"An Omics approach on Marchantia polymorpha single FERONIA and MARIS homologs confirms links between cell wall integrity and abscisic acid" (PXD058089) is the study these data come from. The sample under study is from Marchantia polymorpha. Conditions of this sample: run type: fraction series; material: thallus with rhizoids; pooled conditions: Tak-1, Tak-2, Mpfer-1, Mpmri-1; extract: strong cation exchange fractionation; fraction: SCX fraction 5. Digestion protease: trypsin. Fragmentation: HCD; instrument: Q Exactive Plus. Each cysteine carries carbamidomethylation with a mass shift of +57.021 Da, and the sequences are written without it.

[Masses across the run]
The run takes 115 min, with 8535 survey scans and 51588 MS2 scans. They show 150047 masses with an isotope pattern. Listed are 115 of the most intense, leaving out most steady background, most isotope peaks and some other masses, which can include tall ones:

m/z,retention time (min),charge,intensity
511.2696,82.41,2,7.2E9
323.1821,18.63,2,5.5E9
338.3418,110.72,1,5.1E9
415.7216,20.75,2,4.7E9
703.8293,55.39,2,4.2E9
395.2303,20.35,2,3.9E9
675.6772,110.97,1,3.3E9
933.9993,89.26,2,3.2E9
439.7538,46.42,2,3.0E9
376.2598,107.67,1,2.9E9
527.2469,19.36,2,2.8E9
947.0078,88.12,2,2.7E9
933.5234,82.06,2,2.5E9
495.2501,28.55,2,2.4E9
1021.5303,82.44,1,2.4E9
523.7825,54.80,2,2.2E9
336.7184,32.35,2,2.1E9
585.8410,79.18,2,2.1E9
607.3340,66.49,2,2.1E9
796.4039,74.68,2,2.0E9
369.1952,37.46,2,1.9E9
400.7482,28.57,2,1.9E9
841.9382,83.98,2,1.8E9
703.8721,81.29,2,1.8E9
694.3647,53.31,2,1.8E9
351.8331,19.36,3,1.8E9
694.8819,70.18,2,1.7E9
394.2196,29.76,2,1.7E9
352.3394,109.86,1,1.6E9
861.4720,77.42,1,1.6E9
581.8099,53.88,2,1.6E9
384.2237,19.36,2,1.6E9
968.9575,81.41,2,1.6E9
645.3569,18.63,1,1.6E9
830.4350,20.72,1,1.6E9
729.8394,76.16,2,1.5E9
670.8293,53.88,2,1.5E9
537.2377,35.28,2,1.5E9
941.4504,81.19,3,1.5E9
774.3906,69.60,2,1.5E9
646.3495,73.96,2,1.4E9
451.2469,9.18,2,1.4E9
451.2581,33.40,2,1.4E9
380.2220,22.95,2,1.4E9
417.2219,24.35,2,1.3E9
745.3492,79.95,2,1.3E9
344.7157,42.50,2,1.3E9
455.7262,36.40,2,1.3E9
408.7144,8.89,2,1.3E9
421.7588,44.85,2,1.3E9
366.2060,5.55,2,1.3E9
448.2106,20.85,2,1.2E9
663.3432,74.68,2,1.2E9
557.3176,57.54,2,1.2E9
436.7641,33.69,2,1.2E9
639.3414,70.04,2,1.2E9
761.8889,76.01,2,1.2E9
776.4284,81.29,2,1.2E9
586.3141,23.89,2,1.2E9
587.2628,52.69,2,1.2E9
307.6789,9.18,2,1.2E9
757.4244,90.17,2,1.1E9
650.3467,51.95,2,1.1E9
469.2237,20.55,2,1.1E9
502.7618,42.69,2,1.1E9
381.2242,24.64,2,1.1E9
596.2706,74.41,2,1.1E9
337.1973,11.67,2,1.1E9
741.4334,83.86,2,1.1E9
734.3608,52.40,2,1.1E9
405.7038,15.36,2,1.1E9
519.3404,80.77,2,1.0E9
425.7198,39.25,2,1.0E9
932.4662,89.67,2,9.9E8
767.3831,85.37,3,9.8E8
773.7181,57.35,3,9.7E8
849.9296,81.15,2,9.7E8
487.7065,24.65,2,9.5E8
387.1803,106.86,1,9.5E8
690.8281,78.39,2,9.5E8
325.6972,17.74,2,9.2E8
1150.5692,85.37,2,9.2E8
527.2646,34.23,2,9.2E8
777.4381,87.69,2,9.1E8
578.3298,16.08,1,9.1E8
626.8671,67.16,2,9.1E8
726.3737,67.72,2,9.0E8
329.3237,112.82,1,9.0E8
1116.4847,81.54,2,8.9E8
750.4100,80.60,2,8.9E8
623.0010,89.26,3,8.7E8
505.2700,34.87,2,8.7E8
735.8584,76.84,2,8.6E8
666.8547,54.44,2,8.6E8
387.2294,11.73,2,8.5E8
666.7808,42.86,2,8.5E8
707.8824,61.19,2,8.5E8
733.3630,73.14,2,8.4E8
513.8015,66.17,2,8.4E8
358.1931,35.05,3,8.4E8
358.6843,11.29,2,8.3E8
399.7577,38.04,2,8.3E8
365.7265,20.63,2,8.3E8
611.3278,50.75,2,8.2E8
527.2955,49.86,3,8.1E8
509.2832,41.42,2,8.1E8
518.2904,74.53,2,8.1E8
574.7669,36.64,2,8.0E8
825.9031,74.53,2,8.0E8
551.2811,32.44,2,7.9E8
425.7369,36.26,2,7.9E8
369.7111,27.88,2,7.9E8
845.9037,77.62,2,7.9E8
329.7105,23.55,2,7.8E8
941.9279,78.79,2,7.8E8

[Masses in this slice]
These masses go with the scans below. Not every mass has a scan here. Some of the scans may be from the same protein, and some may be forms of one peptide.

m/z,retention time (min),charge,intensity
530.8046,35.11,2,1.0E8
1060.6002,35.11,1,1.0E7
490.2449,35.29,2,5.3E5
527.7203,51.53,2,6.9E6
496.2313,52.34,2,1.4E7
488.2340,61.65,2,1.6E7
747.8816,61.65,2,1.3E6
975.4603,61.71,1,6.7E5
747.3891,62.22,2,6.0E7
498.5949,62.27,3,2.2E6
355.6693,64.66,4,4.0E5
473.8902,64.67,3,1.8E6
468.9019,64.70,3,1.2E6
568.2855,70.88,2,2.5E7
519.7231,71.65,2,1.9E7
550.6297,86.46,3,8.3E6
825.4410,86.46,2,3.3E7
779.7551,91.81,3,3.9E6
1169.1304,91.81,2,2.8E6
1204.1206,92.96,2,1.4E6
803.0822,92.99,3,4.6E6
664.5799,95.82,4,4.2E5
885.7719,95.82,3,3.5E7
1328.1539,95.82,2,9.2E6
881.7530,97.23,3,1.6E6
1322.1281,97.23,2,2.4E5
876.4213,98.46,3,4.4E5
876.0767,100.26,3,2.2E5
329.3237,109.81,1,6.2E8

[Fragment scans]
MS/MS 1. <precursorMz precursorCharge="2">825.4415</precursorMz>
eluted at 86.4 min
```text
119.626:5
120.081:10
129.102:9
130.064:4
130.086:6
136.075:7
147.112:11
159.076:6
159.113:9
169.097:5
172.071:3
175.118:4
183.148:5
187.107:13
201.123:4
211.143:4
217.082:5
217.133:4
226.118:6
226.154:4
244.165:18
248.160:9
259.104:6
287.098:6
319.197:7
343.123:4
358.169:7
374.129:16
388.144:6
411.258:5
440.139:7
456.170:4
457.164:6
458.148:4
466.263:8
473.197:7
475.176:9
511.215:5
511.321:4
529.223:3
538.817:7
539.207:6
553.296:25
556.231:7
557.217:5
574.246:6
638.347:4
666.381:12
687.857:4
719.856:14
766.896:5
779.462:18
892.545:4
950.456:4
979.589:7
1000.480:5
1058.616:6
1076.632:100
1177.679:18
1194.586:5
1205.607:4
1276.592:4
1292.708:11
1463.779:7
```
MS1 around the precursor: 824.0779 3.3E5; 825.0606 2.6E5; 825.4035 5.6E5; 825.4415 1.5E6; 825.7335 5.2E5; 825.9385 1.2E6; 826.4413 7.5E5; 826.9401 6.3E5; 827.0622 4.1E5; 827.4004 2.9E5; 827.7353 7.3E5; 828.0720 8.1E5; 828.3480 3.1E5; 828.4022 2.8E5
Assignment: VSGNDTPSILISFATK [0.99]
Source protein: Clathrin heavy chain (AXG93_2402s1260, A0A176VTJ1)
Peak assignments: 120.081 imm F; 129.102 y1-H2O; 130.086 y1-NH3; 147.112 y1; 159.113 a2; 169.097 b2-H2O; 172.071 internal GN; 187.107 b2; 201.123 internal SI; 217.082 internal DT; 226.118 b3-H2O; 248.160 y2; 259.104 internal SGN; 287.098 internal GND; 319.197 y3; 358.169 b4; 374.129 internal SGND; 388.144 internal GNDT; 411.258 internal PSIL; 456.170 b5-NH3; 466.263 y4; 473.197 b5; 538.817 y10++; 553.296 y5; 556.231 b6-H2O; 557.217 b6-NH3; 574.246 b6; 638.347 y12-NH3++; 666.381 y6; 766.896 y15-H2O++; 779.462 y7; 892.545 y8; 979.589 y9; 1058.616 y10-H2O; 1076.632 y10; 1177.679 y11; 1292.708 y12; 1463.779 y14

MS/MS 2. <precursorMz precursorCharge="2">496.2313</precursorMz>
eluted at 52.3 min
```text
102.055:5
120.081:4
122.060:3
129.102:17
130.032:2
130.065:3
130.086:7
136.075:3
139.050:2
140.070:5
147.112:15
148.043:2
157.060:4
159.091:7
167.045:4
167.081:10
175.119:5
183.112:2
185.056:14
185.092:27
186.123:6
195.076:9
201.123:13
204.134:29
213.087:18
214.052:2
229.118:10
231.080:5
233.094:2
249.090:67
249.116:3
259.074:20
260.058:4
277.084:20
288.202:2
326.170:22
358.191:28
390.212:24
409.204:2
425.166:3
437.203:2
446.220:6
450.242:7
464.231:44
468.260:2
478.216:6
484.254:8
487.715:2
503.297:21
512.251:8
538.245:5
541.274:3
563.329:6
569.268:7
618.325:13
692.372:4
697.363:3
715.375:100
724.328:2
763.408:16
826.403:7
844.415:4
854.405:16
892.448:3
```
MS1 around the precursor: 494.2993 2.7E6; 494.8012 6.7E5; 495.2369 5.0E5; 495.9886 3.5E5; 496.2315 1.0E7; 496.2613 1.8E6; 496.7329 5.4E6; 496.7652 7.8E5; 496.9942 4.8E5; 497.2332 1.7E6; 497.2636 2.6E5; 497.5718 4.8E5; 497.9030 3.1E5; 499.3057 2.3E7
Assignment: M[Oxidation]EPDLWGK [0.99]
Source protein: Clathrin heavy chain (AXG93_2402s1260, A0A176VTJ1)
Peak assignments: 102.055 imm E; 129.102 y1-H2O; 130.086 y1-NH3; 147.112 y1; 159.091 imm W; 186.123 y2-H2O; 201.123 internal DL-CO; 204.134 y2; 213.087 b2-CH4SO; 229.118 internal DL; 249.090 a2; 259.074 b2-H2O; 277.084 b2; 326.170 internal PDL; 358.191 y6++; 390.212 y3; 425.166 b4-CH4SO; 464.231 p-CH4SO++; 487.715 p-NH3++; 503.297 y4; 512.251 internal PDLW; 569.268 internal PDLWG; 618.325 y5; 697.363 y6-H2O; 715.375 y6; 724.328 b6-CH4SO; 826.403 y7-H2O; 844.415 y7

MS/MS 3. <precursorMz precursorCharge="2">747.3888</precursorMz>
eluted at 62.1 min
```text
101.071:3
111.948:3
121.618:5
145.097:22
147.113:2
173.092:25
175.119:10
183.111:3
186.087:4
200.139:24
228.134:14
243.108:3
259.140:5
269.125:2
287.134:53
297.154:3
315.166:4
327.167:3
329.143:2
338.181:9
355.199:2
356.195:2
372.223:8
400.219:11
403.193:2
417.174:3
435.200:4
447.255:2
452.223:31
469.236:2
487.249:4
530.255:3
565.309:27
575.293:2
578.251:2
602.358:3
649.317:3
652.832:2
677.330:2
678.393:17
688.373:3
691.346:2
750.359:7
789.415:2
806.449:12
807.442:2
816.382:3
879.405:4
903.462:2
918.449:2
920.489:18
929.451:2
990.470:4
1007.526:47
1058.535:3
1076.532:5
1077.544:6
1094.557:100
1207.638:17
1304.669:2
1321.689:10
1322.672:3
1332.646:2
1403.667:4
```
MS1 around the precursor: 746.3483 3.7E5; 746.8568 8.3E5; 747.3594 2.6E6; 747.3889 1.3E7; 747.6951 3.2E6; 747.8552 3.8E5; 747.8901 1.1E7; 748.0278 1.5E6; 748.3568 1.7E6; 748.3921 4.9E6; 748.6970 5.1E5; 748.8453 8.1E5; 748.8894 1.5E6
Assignment: TANLSSNQIINYR [0.99]
Source protein: Clathrin heavy chain (AXG93_2402s1260, A0A176VTJ1)
Peak assignments: 101.071 imm Q; 145.097 a2; 173.092 b2; 175.119 y1; 186.087 internal AN; 200.139 internal NL-CO; 228.134 internal NL; 243.108 internal NQ; 259.140 a3; 269.125 b3-H2O; 287.134 b3; 297.154 internal NLS-H2O; 315.166 internal NLS; 338.181 y2; 356.195 internal NQI; 372.223 a4; 400.219 b4; 417.174 internal SSNQ; 435.200 y3-NH3; 452.223 y3; 469.236 b5-H2O; 487.249 b5; 565.309 y4; 652.832 y11-NH3++; 678.393 y5; 806.449 y6; 816.382 b8; 903.462 y7-NH3; 920.489 y7; 1007.526 y8; 1094.557 y9; 1207.638 y10; 1304.669 y11-NH3; 1321.689 y11

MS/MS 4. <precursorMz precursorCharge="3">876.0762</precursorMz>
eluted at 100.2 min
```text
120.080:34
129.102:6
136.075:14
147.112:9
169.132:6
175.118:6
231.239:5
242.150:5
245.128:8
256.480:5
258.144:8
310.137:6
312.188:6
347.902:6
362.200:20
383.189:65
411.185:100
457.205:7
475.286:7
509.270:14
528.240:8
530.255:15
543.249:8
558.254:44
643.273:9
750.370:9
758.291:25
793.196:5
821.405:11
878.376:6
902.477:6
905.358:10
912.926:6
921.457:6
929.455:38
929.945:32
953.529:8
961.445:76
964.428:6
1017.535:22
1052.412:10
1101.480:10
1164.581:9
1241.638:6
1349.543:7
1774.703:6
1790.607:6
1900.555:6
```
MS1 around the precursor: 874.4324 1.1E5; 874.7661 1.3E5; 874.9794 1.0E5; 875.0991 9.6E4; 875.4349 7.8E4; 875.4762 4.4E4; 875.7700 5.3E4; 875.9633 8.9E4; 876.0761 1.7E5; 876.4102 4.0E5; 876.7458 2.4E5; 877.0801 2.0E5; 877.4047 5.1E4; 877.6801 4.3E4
Assignment: [Gln->pyro-Glu]-QADLFFPPDFADDFPVAM[Oxidation]QISQK [0.90]
Source protein: Clathrin heavy chain (AXG93_2402s1260, A0A176VTJ1)
Peak assignments: 120.080 imm F; 129.102 y1-H2O; 147.112 y1; 242.150 internal QI; 245.128 internal FP; 258.144 y2-NH3; 310.137 internal PPD; 362.200 y3; 383.189 a4; 411.185 b4; 457.205 internal FPPD; 475.286 y4; 509.270 y9++; 528.240 internal PPDFA; 530.255 a5; 558.254 b5; 643.273 internal PPDFAD; 750.370 y6; 821.405 y7; 902.477 y8-H2O; 912.926 y16++; 953.529 y9-CH4SO; 961.445 y17++; 1017.535 y9; 1164.581 y10

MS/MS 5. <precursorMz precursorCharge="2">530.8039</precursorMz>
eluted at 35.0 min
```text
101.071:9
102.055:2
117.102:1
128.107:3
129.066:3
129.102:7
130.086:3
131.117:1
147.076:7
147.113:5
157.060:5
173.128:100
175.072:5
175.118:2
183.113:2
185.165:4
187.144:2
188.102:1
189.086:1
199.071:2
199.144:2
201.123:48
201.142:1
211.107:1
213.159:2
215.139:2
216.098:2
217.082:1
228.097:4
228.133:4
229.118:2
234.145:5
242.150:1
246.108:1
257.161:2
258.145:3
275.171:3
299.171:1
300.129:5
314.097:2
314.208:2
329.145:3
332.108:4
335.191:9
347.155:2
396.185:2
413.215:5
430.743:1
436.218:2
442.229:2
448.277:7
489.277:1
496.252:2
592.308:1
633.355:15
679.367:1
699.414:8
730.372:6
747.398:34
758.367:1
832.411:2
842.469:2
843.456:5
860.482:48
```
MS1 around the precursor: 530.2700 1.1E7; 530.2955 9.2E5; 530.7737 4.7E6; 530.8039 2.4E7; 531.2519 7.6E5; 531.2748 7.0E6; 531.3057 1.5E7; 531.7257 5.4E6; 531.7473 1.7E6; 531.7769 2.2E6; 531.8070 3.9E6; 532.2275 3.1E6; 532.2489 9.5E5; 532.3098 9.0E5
Assignment: TVINGQLTSK [0.99]
Source protein: Clathrin heavy chain (AXG93_2402s1260, A0A176VTJ1)
Peak assignments: 101.071 imm Q; 129.102 y1-H2O; 130.086 y1-NH3; 147.113 y1; 173.128 a2; 183.113 b2-H2O; 185.165 internal VI-CO; 187.144 internal LT-CO; 189.086 internal TS; 201.123 b2; 213.159 internal VI; 215.139 internal LT; 228.133 internal IN; 234.145 y2; 242.150 internal QL; 299.171 internal GQL; 300.129 internal NGQ; 314.208 b3; 335.191 y3; 413.215 internal INGQ; 430.743 y8++; 448.277 y4; 633.355 y6; 730.372 y7-NH3; 747.398 y7; 842.469 y8-H2O; 843.456 y8-NH3; 860.482 y8

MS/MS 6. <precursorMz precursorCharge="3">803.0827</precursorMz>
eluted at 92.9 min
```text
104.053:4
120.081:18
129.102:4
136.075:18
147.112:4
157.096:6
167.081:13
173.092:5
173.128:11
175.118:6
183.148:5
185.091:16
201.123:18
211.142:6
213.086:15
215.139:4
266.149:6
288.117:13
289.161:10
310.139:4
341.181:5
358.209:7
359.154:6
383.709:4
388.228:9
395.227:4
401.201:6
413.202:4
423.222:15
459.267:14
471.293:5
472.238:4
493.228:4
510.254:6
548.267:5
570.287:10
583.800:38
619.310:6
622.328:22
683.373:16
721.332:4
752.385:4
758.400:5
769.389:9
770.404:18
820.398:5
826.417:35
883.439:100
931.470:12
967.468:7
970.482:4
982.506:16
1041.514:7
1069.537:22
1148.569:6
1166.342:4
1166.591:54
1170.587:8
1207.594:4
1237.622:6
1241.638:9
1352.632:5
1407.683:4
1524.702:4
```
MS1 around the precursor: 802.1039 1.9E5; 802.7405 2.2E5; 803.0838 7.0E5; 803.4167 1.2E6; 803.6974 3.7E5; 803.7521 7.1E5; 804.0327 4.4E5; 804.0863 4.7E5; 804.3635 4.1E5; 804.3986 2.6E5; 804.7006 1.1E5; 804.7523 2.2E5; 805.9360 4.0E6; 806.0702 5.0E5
Assignment: ISPDPIFLTADAPSVGGFYAVNR [0.99]
Source protein: Clathrin heavy chain (AXG93_2402s1260, A0A176VTJ1)
Peak assignments: 120.081 imm F; 129.102 internal VG-CO; 136.075 imm Y; 157.096 internal VG; 167.081 internal SP-H2O; 173.092 internal TA; 173.128 a2; 175.118 y1; 183.148 internal PI-CO; 185.091 internal SP; 201.123 b2; 211.142 internal PI; 213.086 internal PD; 215.139 internal LT; 288.117 internal TAD; 289.161 y2; 310.139 internal PDP; 341.181 internal PSVG; 358.209 internal PIF; 359.154 internal TADA; 388.228 y3; 401.201 internal LTAD; 413.202 b4; 423.222 internal PDPI; 459.267 y4; 471.293 internal PIFL; 510.254 b5; 570.287 internal PDPIF; 583.800 y11++; 622.328 y5; 683.373 internal PDPIFL; 769.389 y6; 770.404 b7; 826.417 y7; 883.439 y8; 982.506 y9; 1069.537 y10; 1166.591 y11; 1237.622 y12; 1241.638 b12

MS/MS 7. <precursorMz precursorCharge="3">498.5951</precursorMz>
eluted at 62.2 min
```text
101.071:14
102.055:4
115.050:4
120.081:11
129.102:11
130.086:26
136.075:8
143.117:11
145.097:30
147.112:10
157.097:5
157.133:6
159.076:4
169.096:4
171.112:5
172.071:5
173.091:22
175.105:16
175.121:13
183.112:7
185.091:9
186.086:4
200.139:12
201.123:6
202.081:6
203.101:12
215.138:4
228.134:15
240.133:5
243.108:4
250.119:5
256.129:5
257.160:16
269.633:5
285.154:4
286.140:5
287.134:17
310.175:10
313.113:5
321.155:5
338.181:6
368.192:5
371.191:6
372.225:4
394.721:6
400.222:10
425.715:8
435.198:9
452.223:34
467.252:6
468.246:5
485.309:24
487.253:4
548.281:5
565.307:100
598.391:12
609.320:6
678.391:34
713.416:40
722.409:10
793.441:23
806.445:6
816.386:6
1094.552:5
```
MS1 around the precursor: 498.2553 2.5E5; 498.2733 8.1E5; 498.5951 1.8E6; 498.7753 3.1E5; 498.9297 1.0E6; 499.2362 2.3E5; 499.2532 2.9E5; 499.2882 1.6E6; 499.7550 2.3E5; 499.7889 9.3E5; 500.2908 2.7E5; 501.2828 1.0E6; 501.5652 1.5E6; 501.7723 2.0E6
Same neutral mass as scan 3, in a different charge state and at about the same time. Recurring here: scan 3's b8, y1, y2, y3, y4, y5, y6 and y9.
Assignment: TANLSSNQIINYR [0.99]
Source protein: Clathrin heavy chain (AXG93_2402s1260, A0A176VTJ1)
Peak assignments: 101.071 imm Q; 136.075 imm Y; 145.097 a2; 173.091 b2; 175.121 y1; 183.112 internal LS-H2O; 186.086 internal AN; 200.139 internal NL-CO; 201.123 internal LS; 202.081 internal SN; 228.134 internal NL; 243.108 internal NQ; 287.134 b3; 321.155 y2-NH3; 338.181 y2; 372.225 a4; 400.222 b4; 435.198 y3-NH3; 452.223 y3; 487.253 b5; 548.281 y4-NH3; 565.307 y4; 678.391 y5; 806.445 y6; 816.386 b8; 1094.552 y9

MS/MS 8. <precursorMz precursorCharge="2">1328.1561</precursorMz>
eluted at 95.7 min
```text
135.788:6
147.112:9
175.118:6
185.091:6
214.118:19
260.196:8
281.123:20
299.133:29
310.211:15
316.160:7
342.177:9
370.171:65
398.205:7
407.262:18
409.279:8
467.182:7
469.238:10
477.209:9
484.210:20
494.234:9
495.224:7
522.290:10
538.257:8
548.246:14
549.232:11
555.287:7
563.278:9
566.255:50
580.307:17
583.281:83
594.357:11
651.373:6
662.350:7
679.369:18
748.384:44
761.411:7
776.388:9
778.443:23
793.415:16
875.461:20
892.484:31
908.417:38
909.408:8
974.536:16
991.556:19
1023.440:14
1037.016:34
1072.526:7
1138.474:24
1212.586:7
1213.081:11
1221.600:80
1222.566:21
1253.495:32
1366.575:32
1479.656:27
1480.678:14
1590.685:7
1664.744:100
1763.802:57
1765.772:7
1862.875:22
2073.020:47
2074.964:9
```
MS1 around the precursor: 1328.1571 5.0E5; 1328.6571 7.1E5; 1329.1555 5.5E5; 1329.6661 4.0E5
Assignment: VNPSNAPLVVGQLLDDDCPEDFIK [0.99]
Source protein: Clathrin heavy chain (AXG93_2402s1260, A0A176VTJ1)
Peak assignments: 147.112 y1; 185.091 internal PS; 214.118 b2; 260.196 y2; 281.123 internal NPS-H2O; 299.133 internal NPS; 310.211 internal PLV; 370.171 internal PSNA; 398.205 b4; 407.262 y3; 409.279 internal PLVV; 494.234 b5-H2O; 495.224 b5-NH3; 522.290 y4; 555.287 a6; 566.255 b6-NH3; 580.307 internal PSNAPL; 583.281 b6; 594.357 internal PLVVGQ; 748.384 y6; 776.388 b8-NH3; 793.415 b8; 875.461 b9-NH3; 892.484 b9; 908.417 y7; 974.536 b10-NH3; 991.556 b10; 1023.440 y8; 1037.016 y18++; 1072.526 y19++; 1138.474 y9; 1212.586 y22-H2O++; 1213.081 y22-NH3++; 1221.600 y22++; 1253.495 y10; 1366.575 y11; 1479.656 y12; 1590.685 y13-NH3; 1664.744 y14; 1763.802 y15; 1862.875 y16; 2073.020 y18

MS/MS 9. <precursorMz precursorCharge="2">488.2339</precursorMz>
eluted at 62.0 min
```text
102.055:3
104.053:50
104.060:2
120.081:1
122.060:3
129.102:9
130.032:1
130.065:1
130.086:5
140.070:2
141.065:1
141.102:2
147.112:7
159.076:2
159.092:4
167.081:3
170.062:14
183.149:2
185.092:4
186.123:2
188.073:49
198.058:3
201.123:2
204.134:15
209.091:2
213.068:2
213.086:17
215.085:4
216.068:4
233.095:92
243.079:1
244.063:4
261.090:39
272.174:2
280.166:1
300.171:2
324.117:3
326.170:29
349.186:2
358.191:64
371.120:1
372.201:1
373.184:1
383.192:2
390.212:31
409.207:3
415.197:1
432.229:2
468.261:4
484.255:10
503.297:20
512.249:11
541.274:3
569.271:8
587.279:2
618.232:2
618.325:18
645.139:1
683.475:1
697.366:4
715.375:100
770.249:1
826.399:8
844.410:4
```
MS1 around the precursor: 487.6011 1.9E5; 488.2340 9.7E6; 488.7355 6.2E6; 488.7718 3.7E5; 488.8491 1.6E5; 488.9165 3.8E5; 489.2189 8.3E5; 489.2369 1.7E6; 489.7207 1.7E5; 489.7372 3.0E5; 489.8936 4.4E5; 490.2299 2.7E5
Compared with scan 2, this peptide measures about 15.99 Da lighter. The peaks in common include that scan's y1, y2, y3, y4, y5, y6, y6++ and y7. Shifted by that mass: that scan's b2 to 261.090.
Assignment: MEPDLWGK [0.99]
Source protein: Clathrin heavy chain (AXG93_2402s1260, A0A176VTJ1)
Peak assignments: 102.055 imm E; 104.053 imm M; 129.102 y1-H2O; 130.086 y1-NH3; 147.112 y1; 159.092 imm W; 185.092 internal PD-CO; 186.123 y2-H2O; 204.134 y2; 213.086 internal PD; 233.095 a2; 243.079 b2-H2O; 261.090 b2; 272.174 internal LW-CO; 300.171 internal LW; 326.170 internal PDL; 349.186 y6-H2O++; 358.191 y6++; 372.201 y3-H2O; 373.184 y3-NH3; 390.212 y3; 415.197 internal DLW; 503.297 y4; 512.249 internal PDLW; 569.271 internal PDLWG; 618.325 y5; 697.366 y6-H2O; 715.375 y6; 826.399 y7-H2O; 844.410 y7

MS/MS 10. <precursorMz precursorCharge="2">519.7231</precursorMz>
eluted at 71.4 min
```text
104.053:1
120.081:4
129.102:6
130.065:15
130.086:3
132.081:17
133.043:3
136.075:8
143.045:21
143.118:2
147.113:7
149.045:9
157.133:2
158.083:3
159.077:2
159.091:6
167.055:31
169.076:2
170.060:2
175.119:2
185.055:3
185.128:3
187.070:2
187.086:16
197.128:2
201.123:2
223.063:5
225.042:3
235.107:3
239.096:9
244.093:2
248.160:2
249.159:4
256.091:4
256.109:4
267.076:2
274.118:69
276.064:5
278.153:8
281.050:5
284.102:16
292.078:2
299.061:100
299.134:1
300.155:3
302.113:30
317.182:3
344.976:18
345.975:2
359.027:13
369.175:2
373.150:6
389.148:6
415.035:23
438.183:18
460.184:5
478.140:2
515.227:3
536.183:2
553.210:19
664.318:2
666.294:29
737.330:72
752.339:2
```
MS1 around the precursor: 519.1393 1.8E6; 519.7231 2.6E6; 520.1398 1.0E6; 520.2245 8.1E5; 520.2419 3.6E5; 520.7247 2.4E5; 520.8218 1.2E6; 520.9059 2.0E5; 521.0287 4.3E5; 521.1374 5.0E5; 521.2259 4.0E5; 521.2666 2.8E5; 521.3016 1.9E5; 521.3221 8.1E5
Assignment: DWALDCMK [0.99]
Source protein: Clathrin heavy chain (AXG93_2402s1260, A0A176VTJ1)
Peak assignments: 104.053 imm M; 129.102 y1-H2O; 130.086 y1-NH3; 133.043 imm C(cam); 147.113 y1; 157.133 internal AL-CO; 159.091 imm W; 185.128 internal AL; 274.118 a2; 276.064 internal DC; 278.153 y2; 284.102 b2-H2O; 292.078 internal CM; 300.155 internal ALD; 302.113 b2; 373.150 b3; 389.148 internal LDC; 438.183 y3; 460.184 internal ALDC; 536.183 y4-NH3; 553.210 y4; 666.294 y5; 737.330 y6

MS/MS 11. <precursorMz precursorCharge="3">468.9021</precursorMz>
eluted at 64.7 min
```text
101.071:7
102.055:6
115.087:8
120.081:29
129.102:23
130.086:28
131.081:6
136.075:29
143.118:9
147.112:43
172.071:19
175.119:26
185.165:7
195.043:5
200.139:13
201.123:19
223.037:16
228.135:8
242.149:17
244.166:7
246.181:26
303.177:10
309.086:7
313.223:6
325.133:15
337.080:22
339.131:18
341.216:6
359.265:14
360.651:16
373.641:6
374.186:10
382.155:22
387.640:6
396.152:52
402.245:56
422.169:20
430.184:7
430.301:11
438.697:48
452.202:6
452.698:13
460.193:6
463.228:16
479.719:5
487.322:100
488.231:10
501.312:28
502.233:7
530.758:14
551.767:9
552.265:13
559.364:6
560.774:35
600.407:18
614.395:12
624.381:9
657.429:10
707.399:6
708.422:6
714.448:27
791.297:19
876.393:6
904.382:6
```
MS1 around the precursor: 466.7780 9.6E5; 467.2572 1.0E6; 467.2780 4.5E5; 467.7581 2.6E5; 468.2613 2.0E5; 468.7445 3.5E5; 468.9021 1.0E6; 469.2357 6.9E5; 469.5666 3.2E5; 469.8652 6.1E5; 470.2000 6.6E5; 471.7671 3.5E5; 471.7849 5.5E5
Assignment: GNLPGAENLVVQR and a calcium ion in place of two protons (+37.947 Da), position not fixed by the fragments [0.90]
Source protein: Clathrin heavy chain (AXG93_2402s1260, A0A176VTJ1)
Peak assignments: 101.071 imm Q; 172.071 b2; 175.119 y1; 303.177 y2; 374.186 y10+++; 402.245 y3; 463.228 p-NH3+++; 501.312 y4; 551.767 y10-H2O++; 552.265 y10-NH3++; 560.774 y10++; 614.395 y5; 791.297 b8; 904.382 b9

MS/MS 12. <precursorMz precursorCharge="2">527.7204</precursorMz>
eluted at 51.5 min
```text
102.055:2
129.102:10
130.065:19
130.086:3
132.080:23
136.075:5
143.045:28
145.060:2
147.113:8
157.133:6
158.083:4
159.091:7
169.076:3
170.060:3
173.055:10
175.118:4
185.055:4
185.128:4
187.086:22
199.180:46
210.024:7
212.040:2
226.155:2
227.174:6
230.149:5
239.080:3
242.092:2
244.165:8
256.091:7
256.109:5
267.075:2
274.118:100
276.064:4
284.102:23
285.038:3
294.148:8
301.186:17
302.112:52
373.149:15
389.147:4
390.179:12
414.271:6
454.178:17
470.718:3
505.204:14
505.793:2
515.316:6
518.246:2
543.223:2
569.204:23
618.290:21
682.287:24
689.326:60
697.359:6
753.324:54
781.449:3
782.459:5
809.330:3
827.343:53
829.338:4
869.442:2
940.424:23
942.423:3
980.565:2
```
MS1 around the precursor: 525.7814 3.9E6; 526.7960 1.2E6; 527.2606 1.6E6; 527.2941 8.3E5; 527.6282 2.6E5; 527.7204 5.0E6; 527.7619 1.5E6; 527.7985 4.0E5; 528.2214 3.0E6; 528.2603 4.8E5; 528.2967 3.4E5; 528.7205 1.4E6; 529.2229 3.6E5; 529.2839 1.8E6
Compared with scan 10, the neutral mass is about 15.99 Da heavier. Shared peaks include that scan's b2, b3 and y1. Shifted by that mass: scan 10's y2 to 294.148, y3 to 454.178, y4 to 569.204, y5 to 682.287, y6 to 753.324.
Assignment: DWALDCM[Oxidation]K [0.99]
Source protein: Clathrin heavy chain (AXG93_2402s1260, A0A176VTJ1)
Peak assignments: 129.102 y1-H2O; 130.086 y1-NH3; 147.113 y1; 159.091 imm W; 230.149 y2-CH4SO; 274.118 a2; 284.102 b2-H2O; 294.148 y2; 302.112 b2; 373.149 b3; 389.147 internal LDC; 390.179 y3-CH4SO; 454.178 y3; 505.204 y4-CH4SO; 569.204 y4; 618.290 y5-CH4SO; 682.287 y5; 689.326 y6-CH4SO; 753.324 y6

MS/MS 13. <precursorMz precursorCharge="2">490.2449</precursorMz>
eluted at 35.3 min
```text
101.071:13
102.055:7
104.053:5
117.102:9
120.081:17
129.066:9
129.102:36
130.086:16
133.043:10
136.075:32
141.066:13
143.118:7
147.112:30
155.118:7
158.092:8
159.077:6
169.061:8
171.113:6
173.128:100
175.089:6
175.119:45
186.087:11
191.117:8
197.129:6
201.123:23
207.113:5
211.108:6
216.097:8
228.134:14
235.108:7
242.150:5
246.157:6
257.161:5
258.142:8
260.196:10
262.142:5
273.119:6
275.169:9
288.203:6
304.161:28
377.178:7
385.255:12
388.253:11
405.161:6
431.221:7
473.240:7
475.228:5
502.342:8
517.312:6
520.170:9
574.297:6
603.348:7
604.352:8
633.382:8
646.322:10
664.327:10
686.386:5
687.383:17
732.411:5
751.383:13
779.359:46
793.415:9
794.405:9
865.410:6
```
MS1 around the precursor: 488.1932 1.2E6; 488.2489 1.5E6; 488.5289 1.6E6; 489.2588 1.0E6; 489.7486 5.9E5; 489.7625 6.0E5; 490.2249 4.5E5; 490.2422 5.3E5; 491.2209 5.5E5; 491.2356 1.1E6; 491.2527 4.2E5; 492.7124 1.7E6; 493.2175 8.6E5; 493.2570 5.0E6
Assignment: TVDSDMALK [0.50]
Source protein: Clathrin heavy chain (AXG93_2402s1260, A0A176VTJ1), if the peptide is right
Peak assignments: 104.053 imm M; 129.102 y1-H2O; 130.086 y1-NH3; 147.112 y1; 173.128 a2; 201.123 b2; 260.196 y2; 646.322 y6-H2O; 664.327 y6; 779.359 y7

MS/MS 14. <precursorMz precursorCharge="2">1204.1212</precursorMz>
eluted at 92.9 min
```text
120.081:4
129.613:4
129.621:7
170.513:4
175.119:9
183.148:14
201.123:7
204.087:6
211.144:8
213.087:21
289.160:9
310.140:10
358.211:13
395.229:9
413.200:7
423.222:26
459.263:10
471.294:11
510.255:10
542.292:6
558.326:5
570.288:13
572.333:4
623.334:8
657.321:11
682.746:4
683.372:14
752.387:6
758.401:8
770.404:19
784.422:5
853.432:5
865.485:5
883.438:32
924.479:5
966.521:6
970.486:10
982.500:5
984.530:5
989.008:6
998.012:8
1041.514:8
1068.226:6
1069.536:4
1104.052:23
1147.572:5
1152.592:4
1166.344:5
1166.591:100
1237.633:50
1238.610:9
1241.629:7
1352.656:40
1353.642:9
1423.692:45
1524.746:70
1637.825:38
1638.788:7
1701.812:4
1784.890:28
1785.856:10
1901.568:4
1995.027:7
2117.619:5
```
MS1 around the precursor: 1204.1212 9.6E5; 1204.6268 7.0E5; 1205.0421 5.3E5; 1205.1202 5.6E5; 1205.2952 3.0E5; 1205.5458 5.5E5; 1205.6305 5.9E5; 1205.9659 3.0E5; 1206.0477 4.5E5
Same neutral mass as scan 6, in a different charge state and at about the same time. The peaks in common include scan 6's y1, y2, y4, y8, y9, y10, y11 and y12.
Assignment: ISPDPIFLTADAPSVGGFYAVNR [0.99]
Source protein: Clathrin heavy chain (AXG93_2402s1260, A0A176VTJ1)
Peak assignments: 120.081 imm F; 175.119 y1; 183.148 internal PI-CO; 201.123 b2; 211.144 internal PI; 213.087 internal PD; 289.160 y2; 310.140 internal PDP; 358.211 internal PIF; 413.200 b4; 423.222 internal PDPI; 459.263 y4; 471.294 internal PIFL; 510.255 b5; 570.288 internal PDPIF; 623.334 b6; 683.372 internal PDPIFL; 752.387 b7-H2O; 770.404 b7; 865.485 b8-H2O; 883.438 y8; 966.521 b9-H2O; 982.500 y9; 984.530 b9; 989.008 y19-H2O++; 998.012 y19++; 1069.536 y10; 1104.052 y21++; 1147.572 y22++; 1152.592 b11-H2O; 1166.591 y11; 1237.633 y12; 1241.629 b12; 1352.656 y13; 1423.692 y14; 1524.746 y15; 1637.825 y16; 1784.890 y17; 1995.027 y19

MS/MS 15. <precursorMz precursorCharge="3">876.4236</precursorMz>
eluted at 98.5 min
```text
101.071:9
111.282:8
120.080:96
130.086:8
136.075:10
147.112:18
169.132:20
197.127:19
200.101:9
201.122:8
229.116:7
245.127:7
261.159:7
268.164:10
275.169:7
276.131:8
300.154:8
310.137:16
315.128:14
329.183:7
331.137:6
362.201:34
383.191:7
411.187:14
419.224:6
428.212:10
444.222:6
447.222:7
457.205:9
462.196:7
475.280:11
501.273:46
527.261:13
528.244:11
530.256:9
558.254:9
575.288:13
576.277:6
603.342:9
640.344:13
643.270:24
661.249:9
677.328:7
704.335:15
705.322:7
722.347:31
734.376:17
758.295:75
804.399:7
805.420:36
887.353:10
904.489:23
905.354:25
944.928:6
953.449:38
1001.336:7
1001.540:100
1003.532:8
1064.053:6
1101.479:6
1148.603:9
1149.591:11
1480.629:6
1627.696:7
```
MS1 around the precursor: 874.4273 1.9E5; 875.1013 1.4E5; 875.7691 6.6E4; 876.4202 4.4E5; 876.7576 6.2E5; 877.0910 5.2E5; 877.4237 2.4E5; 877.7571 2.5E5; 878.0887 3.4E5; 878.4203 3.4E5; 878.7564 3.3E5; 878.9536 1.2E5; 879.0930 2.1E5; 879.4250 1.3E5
Compared with scan 4, the neutral mass is about 1.04 Da heavier. Shared peaks include that scan's y1, y3 and y4.
Assignment: QADLFFPPDFADDFPVAMQISQK [0.99]
Source protein: Clathrin heavy chain (AXG93_2402s1260, A0A176VTJ1)
Peak assignments: 101.071 a1; 120.080 imm F; 130.086 y1-NH3; 147.112 y1; 169.132 internal PV-CO; 197.127 internal PV; 200.101 b2; 201.122 internal IS; 229.116 internal DL; 245.127 internal FP; 261.159 internal LF; 268.164 internal PVA; 275.169 y2; 300.154 internal ADL; 310.137 internal PPD; 315.128 b3; 329.183 internal QIS; 362.201 y3; 411.187 b4-NH3; 428.212 b4; 444.222 internal AMQI; 447.222 internal ADLF; 457.205 internal FPPD; 475.280 y4; 501.273 y9++; 527.261 internal PVAMQ; 528.244 internal PPDFA; 558.254 b5-NH3; 603.342 y5; 640.344 internal PVAMQI; 643.270 internal PPDFAD; 704.335 b6-H2O; 705.322 b6-NH3; 722.347 b6; 734.376 y6; 805.420 y7; 904.489 y8; 944.928 y17-NH3++; 953.449 y17++; 1001.540 y9; 1148.603 y10

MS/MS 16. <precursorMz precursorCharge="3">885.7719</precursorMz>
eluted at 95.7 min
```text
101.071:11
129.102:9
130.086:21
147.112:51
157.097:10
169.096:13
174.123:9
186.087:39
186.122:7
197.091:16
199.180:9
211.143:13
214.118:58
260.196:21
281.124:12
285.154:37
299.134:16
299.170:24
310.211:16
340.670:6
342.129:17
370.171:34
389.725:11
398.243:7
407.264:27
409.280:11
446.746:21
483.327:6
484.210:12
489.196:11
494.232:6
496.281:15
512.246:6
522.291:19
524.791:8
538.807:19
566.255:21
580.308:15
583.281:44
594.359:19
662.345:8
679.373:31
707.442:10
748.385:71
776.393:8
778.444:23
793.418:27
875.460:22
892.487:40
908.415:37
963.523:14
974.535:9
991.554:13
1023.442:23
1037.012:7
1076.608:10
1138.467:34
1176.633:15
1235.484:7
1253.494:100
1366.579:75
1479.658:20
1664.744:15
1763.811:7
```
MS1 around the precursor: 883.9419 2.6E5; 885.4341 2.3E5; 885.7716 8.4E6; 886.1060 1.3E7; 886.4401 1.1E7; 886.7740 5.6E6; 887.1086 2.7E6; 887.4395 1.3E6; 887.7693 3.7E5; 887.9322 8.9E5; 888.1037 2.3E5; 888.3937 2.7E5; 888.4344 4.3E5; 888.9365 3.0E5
The same neutral mass as scan 8, at another charge and at about the same time. The peaks in common include scan 8's y8, y9, y10, y11, y12, y14, y15 and y18++.
Assignment: VNPSNAPLVVGQLLDDDCPEDFIK [0.99]
Source protein: Clathrin heavy chain (AXG93_2402s1260, A0A176VTJ1)
Peak assignments: 101.071 imm Q; 129.102 y1-H2O; 130.086 y1-NH3; 147.112 y1; 157.097 internal VG; 169.096 internal AP; 186.087 internal NA; 186.122 a2; 197.091 b2-NH3; 211.143 internal PL; 214.118 b2; 260.196 y2; 281.124 internal NPS-H2O; 285.154 internal VGQ; 299.134 internal NPS; 299.170 internal GQL; 310.211 internal PLV; 342.129 internal PED; 370.171 internal PSNA; 407.264 y3; 409.280 internal PLVV; 489.196 internal PEDF; 494.232 b5-H2O; 512.246 b5; 522.291 y4; 566.255 b6-NH3; 580.308 internal PSNAPL; 583.281 b6; 594.359 internal PLVVGQ; 748.385 y6; 776.393 b8-NH3; 793.418 b8; 875.460 b9-NH3; 892.487 b9; 908.415 y7; 974.535 b10-NH3; 991.554 b10; 1023.442 y8; 1037.012 y18++; 1138.467 y9; 1176.633 b12; 1235.484 y10-H2O; 1253.494 y10; 1366.579 y11; 1479.658 y12; 1664.744 y14; 1763.811 y15

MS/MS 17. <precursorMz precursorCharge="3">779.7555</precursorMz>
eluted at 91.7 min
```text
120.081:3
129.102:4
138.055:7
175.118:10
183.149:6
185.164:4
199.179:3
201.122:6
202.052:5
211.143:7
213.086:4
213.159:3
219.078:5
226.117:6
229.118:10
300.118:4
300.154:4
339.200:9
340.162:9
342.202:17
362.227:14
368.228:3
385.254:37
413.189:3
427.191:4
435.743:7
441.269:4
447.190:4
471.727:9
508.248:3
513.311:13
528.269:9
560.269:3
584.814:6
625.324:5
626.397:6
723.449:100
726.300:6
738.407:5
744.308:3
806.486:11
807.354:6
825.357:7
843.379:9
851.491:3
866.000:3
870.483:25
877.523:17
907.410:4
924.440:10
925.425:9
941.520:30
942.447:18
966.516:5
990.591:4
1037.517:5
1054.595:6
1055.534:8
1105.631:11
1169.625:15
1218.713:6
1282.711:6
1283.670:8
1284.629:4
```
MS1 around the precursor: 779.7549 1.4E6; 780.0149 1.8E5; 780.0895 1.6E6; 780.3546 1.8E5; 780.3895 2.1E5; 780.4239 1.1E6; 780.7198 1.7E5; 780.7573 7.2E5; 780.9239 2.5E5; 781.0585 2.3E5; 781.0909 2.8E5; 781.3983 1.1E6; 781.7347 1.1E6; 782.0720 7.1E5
Assignment: ETSPQNSVVIIDIAM[Oxidation]PLQPLR [0.99]
Source protein: Clathrin heavy chain (AXG93_2402s1260, A0A176VTJ1)
Peak assignments: 175.118 y1; 183.149 internal PL-CO; 185.164 internal VI-CO; 201.122 internal ID-CO; 211.143 internal PL; 213.086 b2-H2O; 213.159 internal VI; 219.078 internal AM[Oxidation]; 226.117 internal PQ; 229.118 internal ID; 300.118 b3-H2O; 300.154 internal DIA; 339.200 internal PLQ; 340.162 internal PQN; 342.202 internal IID; 362.227 y6++; 368.228 y3-NH3; 385.254 y3; 427.191 internal SPQN; 435.743 y7++; 441.269 internal VIID; 447.190 internal DIAM[Oxidation]; 513.311 y4; 625.324 internal PQNSVV; 626.397 y5; 723.449 y6; 726.300 b7-H2O; 744.308 b7; 806.486 y7-CH4SO; 843.379 b8; 870.483 y7; 877.523 y8-CH4SO; 924.440 b9-H2O; 925.425 b9-NH3; 941.520 y8; 942.447 b9; 1037.517 b10-H2O; 1054.595 y9; 1055.534 b10; 1105.631 y10-CH4SO; 1169.625 y10; 1218.713 y11-CH4SO; 1282.711 y11

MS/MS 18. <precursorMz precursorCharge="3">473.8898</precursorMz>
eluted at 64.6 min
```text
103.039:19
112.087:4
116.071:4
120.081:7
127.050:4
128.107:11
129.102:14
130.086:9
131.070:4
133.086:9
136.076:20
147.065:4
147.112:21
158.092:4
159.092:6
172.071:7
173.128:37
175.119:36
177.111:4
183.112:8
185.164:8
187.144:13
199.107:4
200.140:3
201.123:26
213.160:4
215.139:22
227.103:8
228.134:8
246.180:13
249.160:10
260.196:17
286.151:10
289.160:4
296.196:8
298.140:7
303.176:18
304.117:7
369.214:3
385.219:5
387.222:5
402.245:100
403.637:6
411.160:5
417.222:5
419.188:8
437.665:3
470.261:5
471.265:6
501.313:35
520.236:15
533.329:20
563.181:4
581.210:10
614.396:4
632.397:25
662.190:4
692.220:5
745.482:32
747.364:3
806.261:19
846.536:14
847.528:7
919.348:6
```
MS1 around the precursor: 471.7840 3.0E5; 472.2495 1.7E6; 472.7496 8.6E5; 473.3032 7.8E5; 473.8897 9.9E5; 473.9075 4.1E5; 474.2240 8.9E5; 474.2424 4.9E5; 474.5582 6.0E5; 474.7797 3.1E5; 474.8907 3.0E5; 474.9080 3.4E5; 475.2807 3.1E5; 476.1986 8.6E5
Against scan 11, the neutral mass is about 14.96 Da heavier. Shared peaks include scan 11's b2, y1, y2, y3, y4 and y5. Shifted by that mass: that scan's b8 to 806.261, b9 to 919.348.
Assignment: GNLPGAENLVVQR with an iron(III) ion in place of three protons (+52.911 Da); the site is not settled [0.90]
Source protein: Clathrin heavy chain (AXG93_2402s1260, A0A176VTJ1)
Peak assignments: 112.087 imm R-NH3; 158.092 y1-NH3; 172.071 b2; 175.119 y1; 286.151 y2-NH3; 303.176 y2; 385.219 y3-NH3; 402.245 y3; 501.313 y4; 614.396 y5; 692.220 b7; 806.261 b8; 919.348 b9

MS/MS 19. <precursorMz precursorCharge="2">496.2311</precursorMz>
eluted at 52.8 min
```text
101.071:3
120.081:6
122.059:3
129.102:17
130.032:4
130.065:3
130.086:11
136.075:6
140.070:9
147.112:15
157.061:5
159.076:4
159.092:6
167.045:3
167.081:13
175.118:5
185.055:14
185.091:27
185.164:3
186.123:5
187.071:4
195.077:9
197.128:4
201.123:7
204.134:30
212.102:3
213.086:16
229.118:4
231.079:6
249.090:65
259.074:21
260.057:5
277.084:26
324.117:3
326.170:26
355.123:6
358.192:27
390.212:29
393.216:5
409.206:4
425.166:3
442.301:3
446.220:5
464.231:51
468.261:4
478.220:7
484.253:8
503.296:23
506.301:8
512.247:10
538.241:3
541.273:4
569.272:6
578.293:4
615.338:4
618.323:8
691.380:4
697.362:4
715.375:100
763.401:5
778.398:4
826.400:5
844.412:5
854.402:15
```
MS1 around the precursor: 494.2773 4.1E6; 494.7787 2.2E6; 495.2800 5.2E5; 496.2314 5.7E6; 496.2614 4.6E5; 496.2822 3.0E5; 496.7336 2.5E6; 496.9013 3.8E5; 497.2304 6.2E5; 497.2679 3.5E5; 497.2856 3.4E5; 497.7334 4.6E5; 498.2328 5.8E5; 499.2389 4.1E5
The same precursor as scan 2. Recurring here: scan 2's y1, y2, y3, y4, y5, y6, y6++ and y7.
Assignment: M[Oxidation]EPDLWGK [0.99]
Source protein: Clathrin heavy chain (AXG93_2402s1260, A0A176VTJ1)
Peak assignments: 129.102 y1-H2O; 130.086 y1-NH3; 147.112 y1; 159.092 imm W; 186.123 y2-H2O; 201.123 internal DL-CO; 204.134 y2; 213.086 b2-CH4SO; 229.118 internal DL; 249.090 a2; 259.074 b2-H2O; 277.084 b2; 326.170 internal PDL; 358.192 y6++; 390.212 y3; 425.166 b4-CH4SO; 464.231 p-CH4SO++; 503.296 y4; 512.247 internal PDLW; 569.272 internal PDLWG; 618.323 y5; 697.362 y6-H2O; 715.375 y6; 826.400 y7-H2O; 844.412 y7

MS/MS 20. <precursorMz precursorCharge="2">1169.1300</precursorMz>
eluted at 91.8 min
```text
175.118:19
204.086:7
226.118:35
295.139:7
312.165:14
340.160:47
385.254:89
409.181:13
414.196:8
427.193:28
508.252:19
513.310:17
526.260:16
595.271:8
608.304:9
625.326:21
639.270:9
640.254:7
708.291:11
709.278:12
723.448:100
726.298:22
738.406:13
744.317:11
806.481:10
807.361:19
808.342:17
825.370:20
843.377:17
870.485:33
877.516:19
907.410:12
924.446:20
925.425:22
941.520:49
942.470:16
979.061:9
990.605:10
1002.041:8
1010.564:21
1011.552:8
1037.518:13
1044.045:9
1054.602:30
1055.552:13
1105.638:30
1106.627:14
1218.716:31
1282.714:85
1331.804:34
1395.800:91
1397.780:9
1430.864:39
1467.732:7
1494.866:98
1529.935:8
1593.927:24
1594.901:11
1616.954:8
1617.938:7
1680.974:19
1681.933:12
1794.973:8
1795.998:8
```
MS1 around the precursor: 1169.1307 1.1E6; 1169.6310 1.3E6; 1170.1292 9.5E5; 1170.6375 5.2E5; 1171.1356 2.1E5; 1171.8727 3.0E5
Same neutral mass as scan 17, in a different charge state and at about the same time. Recurring here: scan 17's y1, y3, y4, y6, y7, y8, y9 and y11.
Assignment: ETSPQNSVVIIDIAM[Oxidation]PLQPLR [0.99]
Source protein: Clathrin heavy chain (AXG93_2402s1260, A0A176VTJ1)
Peak assignments: 175.118 y1; 226.118 internal PQ; 340.160 internal PQN; 385.254 y3; 414.196 internal TSPQ; 427.193 internal SPQN; 513.310 y4; 526.260 internal PQNSV; 625.326 internal PQNSVV; 639.270 b6-H2O; 640.254 b6-NH3; 723.448 y6; 726.298 b7-H2O; 744.317 b7; 806.481 y7-CH4SO; 825.370 b8-H2O; 843.377 b8; 870.485 y7; 877.516 y8-CH4SO; 924.446 b9-H2O; 925.425 b9-NH3; 941.520 y8; 990.605 y9-CH4SO; 1002.041 y18-NH3++; 1010.564 y18++; 1037.518 b10-H2O; 1054.602 y9; 1105.638 y10-CH4SO; 1218.716 y11-CH4SO; 1282.714 y11; 1331.804 y12-CH4SO; 1395.800 y12; 1430.864 y13-CH4SO; 1494.866 y13; 1529.935 y14-CH4SO; 1593.927 y14; 1680.974 y15

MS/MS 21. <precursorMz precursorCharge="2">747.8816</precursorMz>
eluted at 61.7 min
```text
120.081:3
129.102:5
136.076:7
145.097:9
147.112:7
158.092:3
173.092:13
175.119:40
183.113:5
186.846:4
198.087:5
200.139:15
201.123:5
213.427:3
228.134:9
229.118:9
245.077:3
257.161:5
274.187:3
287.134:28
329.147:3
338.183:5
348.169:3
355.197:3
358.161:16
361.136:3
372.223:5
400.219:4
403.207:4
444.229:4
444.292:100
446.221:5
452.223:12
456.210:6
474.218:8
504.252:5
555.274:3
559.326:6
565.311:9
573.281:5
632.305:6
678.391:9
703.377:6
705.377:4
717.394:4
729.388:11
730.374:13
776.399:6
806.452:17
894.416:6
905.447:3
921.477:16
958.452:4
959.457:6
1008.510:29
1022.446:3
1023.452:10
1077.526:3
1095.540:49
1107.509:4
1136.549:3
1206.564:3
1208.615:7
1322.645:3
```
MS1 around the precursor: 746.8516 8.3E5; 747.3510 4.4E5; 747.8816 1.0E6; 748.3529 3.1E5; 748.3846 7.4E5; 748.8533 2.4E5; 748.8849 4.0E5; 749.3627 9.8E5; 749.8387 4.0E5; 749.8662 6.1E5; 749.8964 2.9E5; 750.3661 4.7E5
Against scan 7, the neutral mass is about 0.99 Da heavier. Shared peaks include that scan's b3, b4, y1, y2, y3, y4, y5 and y6. Moved by the same mass: that scan's y9 to 1095.540.
Assignment: TANLSSN[Deamidated]QIINYR [0.99]
Source protein: Clathrin heavy chain (AXG93_2402s1260, A0A176VTJ1)
Peak assignments: 136.076 imm Y; 145.097 a2; 158.092 y1-NH3; 173.092 b2; 175.119 y1; 183.113 internal LS-H2O; 200.139 internal NL-CO; 201.123 internal LS; 228.134 internal NL; 287.134 b3; 338.183 y2; 372.223 a4; 400.219 b4; 452.223 y3; 565.311 y4; 678.391 y5; 806.452 y6; 921.477 y7; 1008.510 y8; 1077.526 y9-H2O; 1095.540 y9; 1208.615 y10

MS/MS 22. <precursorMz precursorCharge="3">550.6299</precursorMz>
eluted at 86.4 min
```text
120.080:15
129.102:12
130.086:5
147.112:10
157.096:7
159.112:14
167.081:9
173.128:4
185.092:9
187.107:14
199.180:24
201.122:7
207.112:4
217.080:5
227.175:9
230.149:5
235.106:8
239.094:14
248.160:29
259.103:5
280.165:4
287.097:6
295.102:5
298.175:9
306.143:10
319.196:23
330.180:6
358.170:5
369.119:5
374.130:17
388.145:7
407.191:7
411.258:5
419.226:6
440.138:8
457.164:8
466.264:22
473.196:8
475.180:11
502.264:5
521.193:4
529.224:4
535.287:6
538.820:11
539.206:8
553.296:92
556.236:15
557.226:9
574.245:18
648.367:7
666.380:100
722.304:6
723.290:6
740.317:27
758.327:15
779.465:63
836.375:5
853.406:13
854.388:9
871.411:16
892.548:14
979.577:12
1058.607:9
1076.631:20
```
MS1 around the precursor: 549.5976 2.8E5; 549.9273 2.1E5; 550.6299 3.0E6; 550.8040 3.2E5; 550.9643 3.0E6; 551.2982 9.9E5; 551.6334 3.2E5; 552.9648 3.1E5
The same neutral mass as scan 1, in a different charge state and at about the same time. Recurring here: scan 1's y4, y5, y6, y7, y8, y9, y10 and y10++.
Assignment: VSGNDTPSILISFATK [0.99]
Source protein: Clathrin heavy chain (AXG93_2402s1260, A0A176VTJ1)
Peak assignments: 120.080 imm F; 129.102 y1-H2O; 130.086 y1-NH3; 147.112 y1; 157.096 internal PS-CO; 159.112 a2; 167.081 internal PS-H2O; 173.128 internal SI-CO; 185.092 internal PS; 187.107 b2; 199.180 internal IL-CO; 201.122 internal SI; 207.112 internal SF-CO; 217.080 internal DT; 227.175 internal IL; 230.149 y2-H2O; 235.106 internal SF; 248.160 y2; 259.103 internal SGN; 280.165 internal PSI-H2O; 287.097 internal GND; 298.175 internal PSI; 306.143 internal SFA; 319.196 y3; 358.170 b4; 374.130 internal SGND; 388.145 internal GNDT; 407.191 internal SFAT; 411.258 internal PSIL; 419.226 internal ISFA; 466.264 y4; 473.196 b5; 535.287 y5-H2O; 538.820 y10++; 553.296 y5; 556.236 b6-H2O; 574.245 b6; 648.367 y6-H2O; 666.380 y6; 740.317 b8-H2O; 758.327 b8; 779.465 y7; 853.406 b9-H2O; 854.388 b9-NH3; 871.411 b9; 892.548 y8; 979.577 y9; 1076.631 y10

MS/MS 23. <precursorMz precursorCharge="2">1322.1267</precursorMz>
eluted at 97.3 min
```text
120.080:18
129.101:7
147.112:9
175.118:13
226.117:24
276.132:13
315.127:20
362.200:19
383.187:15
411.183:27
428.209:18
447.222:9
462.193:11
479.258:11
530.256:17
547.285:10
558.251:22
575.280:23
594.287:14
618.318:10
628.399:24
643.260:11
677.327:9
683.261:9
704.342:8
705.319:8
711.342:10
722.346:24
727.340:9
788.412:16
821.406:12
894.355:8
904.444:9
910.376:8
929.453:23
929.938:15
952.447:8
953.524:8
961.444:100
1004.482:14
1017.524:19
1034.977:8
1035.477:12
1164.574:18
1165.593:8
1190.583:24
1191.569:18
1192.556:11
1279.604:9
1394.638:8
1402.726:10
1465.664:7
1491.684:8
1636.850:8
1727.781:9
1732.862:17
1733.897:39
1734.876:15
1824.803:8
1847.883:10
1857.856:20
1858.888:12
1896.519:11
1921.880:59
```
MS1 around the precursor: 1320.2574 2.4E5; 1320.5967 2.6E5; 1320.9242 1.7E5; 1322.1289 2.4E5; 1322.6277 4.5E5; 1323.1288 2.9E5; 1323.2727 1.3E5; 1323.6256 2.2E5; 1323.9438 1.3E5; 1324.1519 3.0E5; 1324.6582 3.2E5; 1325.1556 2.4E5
Relative to scan 15, the neutral mass is about 15.99 Da heavier. Shared peaks include scan 15's b3, b4, b6, y1 and y3. Moved by the same mass, divided by the ion's charge: scan 15's y7 to 821.406, y9 to 1017.524, y17++ to 961.444.
Assignment: QADLFFPPDFADDFPVAM[Oxidation]QISQK [0.90]
Source protein: Clathrin heavy chain (AXG93_2402s1260, A0A176VTJ1)
Peak assignments: 120.080 imm F; 129.101 y1-H2O; 147.112 y1; 315.127 b3; 362.200 y3; 411.183 b4-NH3; 428.209 b4; 447.222 internal ADLF; 547.285 a5; 558.251 b5-NH3; 575.280 b5; 704.342 b6-H2O; 705.319 b6-NH3; 722.346 b6; 821.406 y7; 952.447 y17-H2O++; 961.444 y17++; 1017.524 y9; 1034.977 y18++; 1035.477 y18++ isotope; 1279.604 y11; 1394.638 y12; 1465.664 y13; 1727.781 y15; 1921.880 y17

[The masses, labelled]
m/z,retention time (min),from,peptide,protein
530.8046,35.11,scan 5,TVINGQLTSK,Clathrin heavy chain (A0A176VTJ1)
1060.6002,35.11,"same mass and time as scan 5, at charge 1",TVINGQLTSK,Clathrin heavy chain (A0A176VTJ1)
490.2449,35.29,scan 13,TVDSDMALK (uncertain),"Clathrin heavy chain (A0A176VTJ1), if the peptide is right"
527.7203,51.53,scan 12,DWALDCM[Oxidation]K,Clathrin heavy chain (A0A176VTJ1)
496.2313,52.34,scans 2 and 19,M[Oxidation]EPDLWGK,Clathrin heavy chain (A0A176VTJ1)
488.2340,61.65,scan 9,MEPDLWGK,Clathrin heavy chain (A0A176VTJ1)
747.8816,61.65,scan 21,TANLSSN[Deamidated]QIINYR,Clathrin heavy chain (A0A176VTJ1)
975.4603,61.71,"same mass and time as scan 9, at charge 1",MEPDLWGK,Clathrin heavy chain (A0A176VTJ1)
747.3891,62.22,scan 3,TANLSSNQIINYR,Clathrin heavy chain (A0A176VTJ1)
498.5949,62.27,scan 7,TANLSSNQIINYR,Clathrin heavy chain (A0A176VTJ1)
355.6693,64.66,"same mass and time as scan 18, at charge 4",GNLPGAENLVVQR + an iron(III) ion in place of three protons (+52.911 Da) (site open),Clathrin heavy chain (A0A176VTJ1)
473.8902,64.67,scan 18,"GNLPGAENLVVQR and an iron(III) ion in place of three protons (+52.911 Da), position not fixed by the fragments",Clathrin heavy chain (A0A176VTJ1)
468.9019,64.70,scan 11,GNLPGAENLVVQR with a calcium ion in place of two protons (+37.947 Da); the site is not settled,Clathrin heavy chain (A0A176VTJ1)
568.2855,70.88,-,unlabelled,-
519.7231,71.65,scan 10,DWALDCMK,Clathrin heavy chain (A0A176VTJ1)
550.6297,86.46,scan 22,VSGNDTPSILISFATK,Clathrin heavy chain (A0A176VTJ1)
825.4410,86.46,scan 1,VSGNDTPSILISFATK,Clathrin heavy chain (A0A176VTJ1)
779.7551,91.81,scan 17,ETSPQNSVVIIDIAM[Oxidation]PLQPLR,Clathrin heavy chain (A0A176VTJ1)
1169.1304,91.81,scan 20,ETSPQNSVVIIDIAM[Oxidation]PLQPLR,Clathrin heavy chain (A0A176VTJ1)
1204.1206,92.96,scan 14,ISPDPIFLTADAPSVGGFYAVNR,Clathrin heavy chain (A0A176VTJ1)
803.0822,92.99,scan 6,ISPDPIFLTADAPSVGGFYAVNR,Clathrin heavy chain (A0A176VTJ1)
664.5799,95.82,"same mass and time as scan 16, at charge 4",VNPSNAPLVVGQLLDDDCPEDFIK,Clathrin heavy chain (A0A176VTJ1)
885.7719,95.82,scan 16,VNPSNAPLVVGQLLDDDCPEDFIK,Clathrin heavy chain (A0A176VTJ1)
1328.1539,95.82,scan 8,VNPSNAPLVVGQLLDDDCPEDFIK,Clathrin heavy chain (A0A176VTJ1)
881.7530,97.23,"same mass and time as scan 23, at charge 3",QADLFFPPDFADDFPVAM[Oxidation]QISQK,Clathrin heavy chain (A0A176VTJ1)
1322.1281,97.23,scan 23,QADLFFPPDFADDFPVAM[Oxidation]QISQK,Clathrin heavy chain (A0A176VTJ1)
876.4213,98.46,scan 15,QADLFFPPDFADDFPVAMQISQK,Clathrin heavy chain (A0A176VTJ1)
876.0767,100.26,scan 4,[Gln->pyro-Glu]-QADLFFPPDFADDFPVAM[Oxidation]QISQK,Clathrin heavy chain (A0A176VTJ1)
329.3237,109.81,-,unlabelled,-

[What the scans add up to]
- Scans 1, 2, 3, 4, 5, 6, 7, 8, 9, 10, 11, 12, 14, 15, 16, 17, 18, 19, 20, 21, 22 and 23: 10 peptides of Clathrin heavy chain (AXG93_2402s1260, A0A176VTJ1). These scans cover residues 43-63, 151-163, 216-241, 260-282, 311-333, 368-380, 675-682, 821-844 and 965-972 of its 1702 residues. Scan 13 may belong here too.